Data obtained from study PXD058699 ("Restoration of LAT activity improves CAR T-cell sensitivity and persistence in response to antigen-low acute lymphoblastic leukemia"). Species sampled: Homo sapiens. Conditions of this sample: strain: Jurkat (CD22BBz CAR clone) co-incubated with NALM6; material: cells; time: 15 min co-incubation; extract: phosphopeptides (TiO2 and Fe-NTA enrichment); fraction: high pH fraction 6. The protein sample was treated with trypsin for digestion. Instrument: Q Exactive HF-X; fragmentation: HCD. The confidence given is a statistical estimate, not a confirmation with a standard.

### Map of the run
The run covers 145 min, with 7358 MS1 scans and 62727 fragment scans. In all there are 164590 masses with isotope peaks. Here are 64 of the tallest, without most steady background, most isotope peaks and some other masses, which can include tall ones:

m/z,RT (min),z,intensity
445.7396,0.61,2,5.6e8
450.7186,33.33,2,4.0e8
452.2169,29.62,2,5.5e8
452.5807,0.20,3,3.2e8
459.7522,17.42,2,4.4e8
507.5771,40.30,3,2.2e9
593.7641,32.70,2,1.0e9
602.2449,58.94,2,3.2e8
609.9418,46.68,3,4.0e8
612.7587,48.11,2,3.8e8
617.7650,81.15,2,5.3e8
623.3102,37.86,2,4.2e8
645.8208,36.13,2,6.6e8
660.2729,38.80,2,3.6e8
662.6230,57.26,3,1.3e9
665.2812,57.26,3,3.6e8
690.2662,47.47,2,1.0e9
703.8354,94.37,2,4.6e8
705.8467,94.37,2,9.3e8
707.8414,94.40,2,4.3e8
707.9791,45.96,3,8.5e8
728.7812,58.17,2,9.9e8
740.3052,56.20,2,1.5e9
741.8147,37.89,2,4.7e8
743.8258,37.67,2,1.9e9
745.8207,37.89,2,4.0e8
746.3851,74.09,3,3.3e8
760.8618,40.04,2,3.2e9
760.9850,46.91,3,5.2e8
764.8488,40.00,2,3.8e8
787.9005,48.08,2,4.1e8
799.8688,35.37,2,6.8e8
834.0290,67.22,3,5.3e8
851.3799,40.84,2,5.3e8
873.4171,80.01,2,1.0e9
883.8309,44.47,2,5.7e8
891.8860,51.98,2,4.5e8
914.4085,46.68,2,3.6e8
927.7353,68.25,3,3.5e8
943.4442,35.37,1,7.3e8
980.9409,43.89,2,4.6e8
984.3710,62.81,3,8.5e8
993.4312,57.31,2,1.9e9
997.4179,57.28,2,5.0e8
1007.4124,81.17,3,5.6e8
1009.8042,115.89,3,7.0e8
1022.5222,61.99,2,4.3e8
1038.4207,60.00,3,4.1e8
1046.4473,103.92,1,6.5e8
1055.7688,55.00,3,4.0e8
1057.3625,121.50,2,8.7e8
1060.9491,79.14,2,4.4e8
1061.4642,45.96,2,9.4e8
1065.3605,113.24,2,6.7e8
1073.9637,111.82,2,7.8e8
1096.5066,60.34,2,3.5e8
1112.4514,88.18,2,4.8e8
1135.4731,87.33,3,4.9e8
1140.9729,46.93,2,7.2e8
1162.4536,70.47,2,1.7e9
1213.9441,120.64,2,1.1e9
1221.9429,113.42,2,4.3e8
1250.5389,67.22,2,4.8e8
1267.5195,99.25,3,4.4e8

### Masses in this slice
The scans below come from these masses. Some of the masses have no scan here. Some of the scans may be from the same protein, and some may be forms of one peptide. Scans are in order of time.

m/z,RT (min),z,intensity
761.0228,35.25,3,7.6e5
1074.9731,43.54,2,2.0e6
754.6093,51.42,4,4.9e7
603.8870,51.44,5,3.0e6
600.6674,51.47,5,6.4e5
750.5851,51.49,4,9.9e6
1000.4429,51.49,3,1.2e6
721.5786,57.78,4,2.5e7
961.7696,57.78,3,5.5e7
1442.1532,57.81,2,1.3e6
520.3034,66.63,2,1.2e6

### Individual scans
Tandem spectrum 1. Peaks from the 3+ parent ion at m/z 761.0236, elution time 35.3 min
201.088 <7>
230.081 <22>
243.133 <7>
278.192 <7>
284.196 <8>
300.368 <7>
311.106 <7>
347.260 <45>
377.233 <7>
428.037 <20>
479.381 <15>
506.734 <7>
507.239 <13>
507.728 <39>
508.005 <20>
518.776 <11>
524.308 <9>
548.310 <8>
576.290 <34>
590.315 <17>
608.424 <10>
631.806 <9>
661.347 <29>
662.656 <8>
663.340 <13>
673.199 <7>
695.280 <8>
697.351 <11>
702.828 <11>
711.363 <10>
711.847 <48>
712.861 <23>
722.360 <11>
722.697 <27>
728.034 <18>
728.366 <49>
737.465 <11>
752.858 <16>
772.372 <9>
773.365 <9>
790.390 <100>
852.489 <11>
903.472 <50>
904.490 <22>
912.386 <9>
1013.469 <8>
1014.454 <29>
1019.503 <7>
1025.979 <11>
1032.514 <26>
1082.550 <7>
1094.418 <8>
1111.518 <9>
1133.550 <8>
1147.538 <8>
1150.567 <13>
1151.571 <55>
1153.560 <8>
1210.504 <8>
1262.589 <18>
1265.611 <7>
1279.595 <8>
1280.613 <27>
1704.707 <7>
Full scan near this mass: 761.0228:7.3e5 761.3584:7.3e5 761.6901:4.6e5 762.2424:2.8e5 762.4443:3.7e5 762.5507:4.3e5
Call: K[Label:2H(4)]GAAEEAELEDS[Phospho]DDEEK[Label:2H(4)]PVK[Label:2H(4)]
Est. probability: 0.99
Other candidates: none
Source protein: Tuftelin-interacting protein 11 (TFIP11, Q9UBB9)
Marked peaks: y3 = 347.260, y4 = 479.381, y5 = 608.424, y6 = 737.465, y7 = 852.489, b6 = 590.315, b7 = 661.347, b8 = 790.390, b9 = 903.472, b10 = 1032.514, b11 = 1147.538, y9-H3PO4(2+) = 518.776, y10-H3PO4 = 1151.571, y10-H3PO4(2+) = 576.290, y11-H3PO4 = 1280.613, y12-H3PO4(2+) = 697.351, y19-H3PO4(2+) = 1025.979, b8-H2O = 772.372, b8-NH3 = 773.365, b16-H3PO4 = 1704.707, p-H3PO4(3+) = 728.366, int. AE = 201.088, int. EL = 243.133

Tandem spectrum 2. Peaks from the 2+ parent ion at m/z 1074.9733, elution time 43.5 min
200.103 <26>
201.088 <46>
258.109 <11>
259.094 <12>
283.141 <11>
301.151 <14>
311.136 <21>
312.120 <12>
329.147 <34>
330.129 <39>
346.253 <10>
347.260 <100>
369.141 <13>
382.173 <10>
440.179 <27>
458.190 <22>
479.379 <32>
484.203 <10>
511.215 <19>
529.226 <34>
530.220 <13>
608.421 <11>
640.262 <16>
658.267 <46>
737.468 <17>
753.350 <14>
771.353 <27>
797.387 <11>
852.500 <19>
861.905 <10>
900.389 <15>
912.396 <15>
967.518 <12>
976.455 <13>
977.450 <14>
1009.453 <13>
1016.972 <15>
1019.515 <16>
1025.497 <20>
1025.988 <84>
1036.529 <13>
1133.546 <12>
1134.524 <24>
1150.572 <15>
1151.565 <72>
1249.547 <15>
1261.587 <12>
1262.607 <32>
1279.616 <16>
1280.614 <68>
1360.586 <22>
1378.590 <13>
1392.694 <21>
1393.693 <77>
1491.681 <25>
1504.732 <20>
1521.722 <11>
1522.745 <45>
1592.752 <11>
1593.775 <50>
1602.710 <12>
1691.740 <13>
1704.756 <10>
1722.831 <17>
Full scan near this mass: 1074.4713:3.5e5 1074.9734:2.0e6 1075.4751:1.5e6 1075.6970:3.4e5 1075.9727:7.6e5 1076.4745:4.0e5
Compared with scan 1, the neutral mass is about 132.12 Da lighter. Recurring here: scan 1's y3, y4, y5, y6 and y7. Moved by the same mass: scan 1's b6 to 458.190 (b5 here), b7 to 529.226 (b6 here), b8 to 658.267 (b7 here), b9 to 771.353 (b8 here), b10 to 900.389 (b9 here).
Call: GAAEEAELEDS[Phospho]DDEEK[Label:2H(4)]PVK[Label:2H(4)]
Est. probability: 0.99
Other candidates: none
Source protein: Tuftelin-interacting protein 11 (TFIP11, Q9UBB9)
Marked peaks: y3 = 347.260, y4 = 479.379, y5 = 608.421, y6 = 737.468, y7 = 852.500, y8 = 967.518, y9 = 1134.524, y10 = 1249.547, y11 = 1378.590, y12 = 1491.681, y14 = 1691.740, b3 = 200.103, b4 = 329.147, b5 = 458.190, b6 = 529.226, b7 = 658.267, b8 = 771.353, b9 = 900.389, y9-H3PO4 = 1036.529, y10-H3PO4 = 1151.565, y11-H3PO4 = 1280.614, y11-H2O = 1360.586, y12-H3PO4 = 1393.693, y13-H3PO4 = 1522.745, y13-H2O = 1602.710, y14-H3PO4 = 1593.775, y14-H3PO4(2+) = 797.387, y15-H3PO4 = 1722.831, y15-H3PO4(2+) = 861.905, b4-H2O = 311.136, b5-H2O = 440.179, b6-H2O = 511.215, b7-H2O = 640.262, b8-H2O = 753.350, a4 = 301.151, p-H3PO4(2+) = 1025.988, int. AE = 201.088, int. EE = 259.094, int. AEE-H2O = 312.120, int. AEE = 330.129

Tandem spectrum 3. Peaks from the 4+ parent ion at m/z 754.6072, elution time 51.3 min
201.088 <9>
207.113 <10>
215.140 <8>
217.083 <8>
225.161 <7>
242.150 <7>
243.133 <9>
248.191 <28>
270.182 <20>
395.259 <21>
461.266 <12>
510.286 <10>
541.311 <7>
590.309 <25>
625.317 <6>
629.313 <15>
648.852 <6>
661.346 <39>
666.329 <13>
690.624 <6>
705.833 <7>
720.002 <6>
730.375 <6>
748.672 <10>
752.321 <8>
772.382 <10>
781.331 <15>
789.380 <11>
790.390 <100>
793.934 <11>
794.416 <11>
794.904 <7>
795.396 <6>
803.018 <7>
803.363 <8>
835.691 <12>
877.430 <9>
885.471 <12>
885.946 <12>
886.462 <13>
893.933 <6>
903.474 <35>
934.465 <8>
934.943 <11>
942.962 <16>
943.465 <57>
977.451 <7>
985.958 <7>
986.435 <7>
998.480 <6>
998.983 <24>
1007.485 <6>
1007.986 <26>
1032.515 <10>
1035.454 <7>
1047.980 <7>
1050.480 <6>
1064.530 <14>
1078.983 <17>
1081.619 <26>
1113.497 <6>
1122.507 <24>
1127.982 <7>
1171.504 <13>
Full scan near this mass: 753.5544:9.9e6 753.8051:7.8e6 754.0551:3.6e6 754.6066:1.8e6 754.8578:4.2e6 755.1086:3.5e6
Against scan 1, this peptide measures about 734.35 Da heavier. Recurring here: that scan's b6, b7, b8, b9 and b10. Moved by the same mass: scan 1's y3 to 1081.619 (y9 here).
Call: K[Label:2H(4)]GAAEEAELEDS[Phospho]DDEEK[Label:2H(4)]PVK[Label:2H(4)]QDDFPK[Label:2H(4)]
Est. probability: 0.99
Other candidates: none
Source protein: Tuftelin-interacting protein 11 (TFIP11, Q9UBB9)
Marked peaks: y2 = 248.191, y3 = 395.259, y4 = 510.286, y5 = 625.317, y9 = 1081.619, y9(2+) = 541.311, y13(2+) = 793.934, y15(2+) = 934.943, b5 = 461.266, b6 = 590.309, b7 = 661.346, b8 = 790.390, b9 = 903.474, b10 = 1032.515, y15-H3PO4(2+) = 885.946, y16-H3PO4(2+) = 943.465, y17-H3PO4(2+) = 1007.986, y17-H2O(2+) = 1047.980, y18-H3PO4(2+) = 1064.530, b8-H2O = 772.382, b9-H2O = 885.471, int. AE = 201.088, int. EL-CO = 215.140, int. EL = 243.133

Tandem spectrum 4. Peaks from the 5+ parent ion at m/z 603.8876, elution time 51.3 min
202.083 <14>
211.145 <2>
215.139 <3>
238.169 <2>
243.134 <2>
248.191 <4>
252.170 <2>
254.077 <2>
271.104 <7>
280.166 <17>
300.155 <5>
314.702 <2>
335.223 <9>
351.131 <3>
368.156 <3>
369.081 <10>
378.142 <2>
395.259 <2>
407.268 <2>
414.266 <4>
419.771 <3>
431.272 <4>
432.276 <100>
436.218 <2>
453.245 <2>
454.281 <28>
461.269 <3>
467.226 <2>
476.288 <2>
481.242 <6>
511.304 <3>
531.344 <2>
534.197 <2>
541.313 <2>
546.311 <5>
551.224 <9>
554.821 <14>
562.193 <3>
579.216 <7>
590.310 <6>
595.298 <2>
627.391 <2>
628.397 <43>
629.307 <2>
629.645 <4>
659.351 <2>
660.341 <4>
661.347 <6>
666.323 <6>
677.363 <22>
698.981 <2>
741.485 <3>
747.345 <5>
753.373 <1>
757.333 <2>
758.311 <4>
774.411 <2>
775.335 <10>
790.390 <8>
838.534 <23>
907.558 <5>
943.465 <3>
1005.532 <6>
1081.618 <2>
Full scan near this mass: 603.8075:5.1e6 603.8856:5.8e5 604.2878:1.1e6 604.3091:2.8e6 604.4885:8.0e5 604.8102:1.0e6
The same neutral mass as scan 3, at another charge and at about the same time. The peaks in common include that scan's b5, b6, b7, b8, y2, y3, y9 and y9(2+).
Call: K[Label:2H(4)]GAAEEAELEDS[Phospho]DDEEK[Label:2H(4)]PVK[Label:2H(4)]QDDFPK[Label:2H(4)]
Est. probability: 0.90
Other candidates: none
Source protein: Tuftelin-interacting protein 11 (TFIP11, Q9UBB9)
Marked peaks: y2 = 248.191, y3 = 395.259, y6 = 753.373, y9 = 1081.618, y9(2+) = 541.313, b5 = 461.269, b6 = 590.310, b7 = 661.347, b8 = 790.390, y16-H3PO4(2+) = 943.465

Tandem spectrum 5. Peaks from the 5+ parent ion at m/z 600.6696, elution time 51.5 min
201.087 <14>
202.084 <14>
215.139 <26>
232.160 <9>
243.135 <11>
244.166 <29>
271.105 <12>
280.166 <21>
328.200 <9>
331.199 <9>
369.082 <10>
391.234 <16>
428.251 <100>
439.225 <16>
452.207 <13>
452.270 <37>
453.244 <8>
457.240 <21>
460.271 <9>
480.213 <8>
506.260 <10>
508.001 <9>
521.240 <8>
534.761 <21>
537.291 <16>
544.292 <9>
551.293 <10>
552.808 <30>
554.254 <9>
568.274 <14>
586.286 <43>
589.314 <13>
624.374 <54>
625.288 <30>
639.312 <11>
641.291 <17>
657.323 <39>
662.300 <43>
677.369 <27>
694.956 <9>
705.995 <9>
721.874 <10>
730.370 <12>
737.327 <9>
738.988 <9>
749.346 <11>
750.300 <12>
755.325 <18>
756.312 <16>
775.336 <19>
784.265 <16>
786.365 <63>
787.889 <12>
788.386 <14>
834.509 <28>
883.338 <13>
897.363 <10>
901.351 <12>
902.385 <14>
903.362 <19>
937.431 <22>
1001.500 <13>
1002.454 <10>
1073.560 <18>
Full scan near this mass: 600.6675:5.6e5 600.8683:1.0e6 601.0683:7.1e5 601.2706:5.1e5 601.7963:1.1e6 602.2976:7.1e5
Call: KGAAEEAELEDS[Phospho]DDEEKPVKQDDFPK
Est. probability: 0.99
Other candidates: none
Source protein: Tuftelin-interacting protein 11 (TFIP11, Q9UBB9)
Marked peaks: y2 = 244.166, y3 = 391.234, y4 = 506.260, y6 = 749.346, y7(2+) = 439.225, y9 = 1073.560, y9(2+) = 537.291, y12(2+) = 730.370, y13(2+) = 787.889, b4 = 328.200, b5 = 457.240, b6 = 586.286, b7 = 657.323, b8 = 786.365, y12-NH3(2+) = 721.874, y16-H3PO4(2+) = 937.431, b6-H2O = 568.274, b7-H2O = 639.312, y13(2+) 13C = 788.386

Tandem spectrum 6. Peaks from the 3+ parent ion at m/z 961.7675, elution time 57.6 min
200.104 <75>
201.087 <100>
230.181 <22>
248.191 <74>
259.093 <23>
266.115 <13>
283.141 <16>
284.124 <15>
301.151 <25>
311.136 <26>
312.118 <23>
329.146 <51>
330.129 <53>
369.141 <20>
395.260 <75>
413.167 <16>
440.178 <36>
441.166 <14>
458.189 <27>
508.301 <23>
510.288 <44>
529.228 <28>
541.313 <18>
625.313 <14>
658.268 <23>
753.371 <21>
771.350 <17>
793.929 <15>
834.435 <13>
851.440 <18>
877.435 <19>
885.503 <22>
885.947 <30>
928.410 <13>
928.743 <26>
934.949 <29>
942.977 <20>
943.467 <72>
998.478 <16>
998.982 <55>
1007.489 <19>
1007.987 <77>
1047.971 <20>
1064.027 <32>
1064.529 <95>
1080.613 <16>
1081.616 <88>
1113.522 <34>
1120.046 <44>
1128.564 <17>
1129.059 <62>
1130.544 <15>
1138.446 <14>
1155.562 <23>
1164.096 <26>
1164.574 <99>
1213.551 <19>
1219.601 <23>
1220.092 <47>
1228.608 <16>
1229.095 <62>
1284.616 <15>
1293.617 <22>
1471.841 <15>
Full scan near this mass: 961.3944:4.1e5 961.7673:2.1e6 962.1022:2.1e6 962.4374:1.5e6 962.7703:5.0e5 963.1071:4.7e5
Compared with scan 3, this peptide measures about 132.12 Da lighter. Recurring here: scan 3's y2, y3, y4, y5, y9, y9(2+), y13(2+) and y15(2+). Shifted by that mass: scan 3's b5 to 329.146 (b4 here), b6 to 458.189 (b5 here), b7 to 529.228 (b6 here), b8 to 658.268 (b7 here), b9 to 771.350 (b8 here).
Call: GAAEEAELEDS[Phospho]DDEEK[Label:2H(4)]PVK[Label:2H(4)]QDDFPK[Label:2H(4)]
Est. probability: 0.99
Other candidates: none
Source protein: Tuftelin-interacting protein 11 (TFIP11, Q9UBB9)
Marked peaks: y2 = 248.191, y3 = 395.260, y4 = 510.288, y5 = 625.313, y6 = 753.371, y7 = 885.503, y9 = 1081.616, y9(2+) = 541.313, y12 = 1471.841, y13(2+) = 793.929, y14(2+) = 851.440, y15(2+) = 934.949, y18(2+) = 1113.522, y20(2+) = 1213.551, b3 = 200.104, b4 = 329.146, b5 = 458.189, b6 = 529.228, b7 = 658.268, b8 = 771.350, y2-H2O = 230.181, y15-H3PO4(2+) = 885.947, y16-H3PO4(2+) = 943.467, y17-H3PO4(2+) = 1007.987, y17-H2O(2+) = 1047.971, y18-H3PO4(2+) = 1064.529, y19-H3PO4(2+) = 1129.059, y20-H3PO4(2+) = 1164.574, y21-H3PO4(2+) = 1229.095, y22-H3PO4(2+) = 1293.617, b4-H2O = 311.136, b5-H2O = 440.178, a4 = 301.151, int. AE = 201.087, int. EE = 259.093, int. AEE-H2O = 312.118, int. AEE = 330.129

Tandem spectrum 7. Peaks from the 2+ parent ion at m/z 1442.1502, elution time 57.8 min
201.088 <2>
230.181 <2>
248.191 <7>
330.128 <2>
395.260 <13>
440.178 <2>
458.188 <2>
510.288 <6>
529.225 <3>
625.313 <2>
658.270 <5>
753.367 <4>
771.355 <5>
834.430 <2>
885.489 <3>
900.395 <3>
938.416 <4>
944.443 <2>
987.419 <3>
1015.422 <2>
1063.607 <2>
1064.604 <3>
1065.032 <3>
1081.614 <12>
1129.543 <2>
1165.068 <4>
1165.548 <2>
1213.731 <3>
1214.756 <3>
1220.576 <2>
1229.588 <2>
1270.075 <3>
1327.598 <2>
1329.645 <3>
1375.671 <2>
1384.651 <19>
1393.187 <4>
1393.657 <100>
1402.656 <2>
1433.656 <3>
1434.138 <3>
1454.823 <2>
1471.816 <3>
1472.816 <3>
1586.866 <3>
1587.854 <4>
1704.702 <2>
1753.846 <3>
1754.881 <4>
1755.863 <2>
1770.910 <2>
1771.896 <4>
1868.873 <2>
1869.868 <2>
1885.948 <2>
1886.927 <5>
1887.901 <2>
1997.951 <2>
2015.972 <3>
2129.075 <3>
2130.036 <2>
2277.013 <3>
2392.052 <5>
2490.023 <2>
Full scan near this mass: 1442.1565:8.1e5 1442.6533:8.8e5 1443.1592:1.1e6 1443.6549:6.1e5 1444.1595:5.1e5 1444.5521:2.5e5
Same neutral mass as scan 6, at another charge and at about the same time. Recurring here: scan 6's y2, y3, y4, y5, y6, y7, y9 and y12.
Call: GAAEEAELEDS[Phospho]DDEEK[Label:2H(4)]PVK[Label:2H(4)]QDDFPK[Label:2H(4)]
Est. probability: 0.99
Other candidates: none
Source protein: Tuftelin-interacting protein 11 (TFIP11, Q9UBB9)
Marked peaks: y2 = 248.191, y3 = 395.260, y4 = 510.288, y5 = 625.313, y6 = 753.367, y7 = 885.489, y9 = 1081.614, y10 = 1213.731, y12 = 1471.816, y15 = 1868.873, b5 = 458.188, b6 = 529.225, b7 = 658.270, b8 = 771.355, b9 = 900.395, b10 = 1015.422, y2-H2O = 230.181, y9-H2O = 1063.607, y15-H3PO4 = 1770.910, b5-H2O = 440.178, b16-H3PO4 = 1704.702, int. AEE = 330.128, y9-H2O 13C = 1064.604, y12 13C = 1472.816, y15 13C = 1869.868

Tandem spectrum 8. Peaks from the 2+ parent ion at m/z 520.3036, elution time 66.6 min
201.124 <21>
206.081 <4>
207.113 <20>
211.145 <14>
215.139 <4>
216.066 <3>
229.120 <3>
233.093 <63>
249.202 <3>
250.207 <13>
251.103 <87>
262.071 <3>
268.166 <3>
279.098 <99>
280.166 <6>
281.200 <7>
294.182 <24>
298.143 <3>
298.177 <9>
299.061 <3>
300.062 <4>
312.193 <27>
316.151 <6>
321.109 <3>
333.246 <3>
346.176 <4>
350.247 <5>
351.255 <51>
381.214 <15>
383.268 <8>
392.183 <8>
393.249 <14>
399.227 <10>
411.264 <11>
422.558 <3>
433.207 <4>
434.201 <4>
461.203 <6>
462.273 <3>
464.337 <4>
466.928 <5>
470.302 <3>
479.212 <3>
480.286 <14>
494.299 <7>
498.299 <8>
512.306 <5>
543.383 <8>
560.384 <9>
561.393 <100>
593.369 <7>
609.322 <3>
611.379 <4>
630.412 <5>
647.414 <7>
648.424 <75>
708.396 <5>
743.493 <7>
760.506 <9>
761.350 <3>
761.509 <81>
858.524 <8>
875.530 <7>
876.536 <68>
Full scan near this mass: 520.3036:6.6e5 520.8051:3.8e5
Call: YDLSPITVK[Label:2H(4)]
Est. probability: 0.99
Other candidates: none
Source protein: Endoplasmic reticulum-Golgi intermediate compartment protein 1 (ERGIC1, Q969X5)
Marked peaks: y2 = 250.207, y3 = 351.255, y4 = 464.337, y5 = 561.393, y5(2+) = 281.200, y6 = 648.424, y7 = 761.509, y8 = 876.536, b2 = 279.098, b3 = 392.183, b4 = 479.212, y3-H2O = 333.246, y5-H2O = 543.383, y6-H2O = 630.412, y7-H2O = 743.493, y8-H2O = 858.524, b4-H2O = 461.203, a2 = 251.103, int. LS = 201.124, int. PI = 211.145, int. IT = 215.139, int. DL = 229.120, int. LSP-H2O = 280.166, int. PIT-H2O = 294.182, int. DLS-H2O = 298.143, int. LSP = 298.177, int. PIT = 312.193, int. DLS = 316.151, int. SPIT = 399.227, int. LSPI = 411.264

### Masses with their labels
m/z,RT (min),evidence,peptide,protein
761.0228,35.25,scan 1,K[Label:2H(4)]GAAEEAELEDS[Phospho]DDEEK[Label:2H(4)]PVK[Label:2H(4)],TFIP11
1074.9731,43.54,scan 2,GAAEEAELEDS[Phospho]DDEEK[Label:2H(4)]PVK[Label:2H(4)],TFIP11
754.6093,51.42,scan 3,K[Label:2H(4)]GAAEEAELEDS[Phospho]DDEEK[Label:2H(4)]PVK[Label:2H(4)]QDDFPK[Label:2H(4)],TFIP11
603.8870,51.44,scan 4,K[Label:2H(4)]GAAEEAELEDS[Phospho]DDEEK[Label:2H(4)]PVK[Label:2H(4)]QDDFPK[Label:2H(4)],TFIP11
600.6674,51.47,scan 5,KGAAEEAELEDS[Phospho]DDEEKPVKQDDFPK,TFIP11
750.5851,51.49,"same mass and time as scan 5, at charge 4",KGAAEEAELEDS[Phospho]DDEEKPVKQDDFPK,TFIP11
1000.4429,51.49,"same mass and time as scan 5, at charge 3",KGAAEEAELEDS[Phospho]DDEEKPVKQDDFPK,TFIP11
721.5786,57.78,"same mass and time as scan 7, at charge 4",GAAEEAELEDS[Phospho]DDEEK[Label:2H(4)]PVK[Label:2H(4)]QDDFPK[Label:2H(4)],TFIP11
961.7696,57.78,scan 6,GAAEEAELEDS[Phospho]DDEEK[Label:2H(4)]PVK[Label:2H(4)]QDDFPK[Label:2H(4)],TFIP11
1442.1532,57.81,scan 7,GAAEEAELEDS[Phospho]DDEEK[Label:2H(4)]PVK[Label:2H(4)]QDDFPK[Label:2H(4)],TFIP11
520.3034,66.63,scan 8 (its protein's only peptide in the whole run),YDLSPITVK[Label:2H(4)],ERGIC1 (rests on one peptide)

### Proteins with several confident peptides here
- Scans 1, 2, 3, 4, 5, 6 and 7: 4 peptides of Tuftelin-interacting protein 11 (TFIP11, Q9UBB9). These scans cover residues 87-112 of its 837 residues.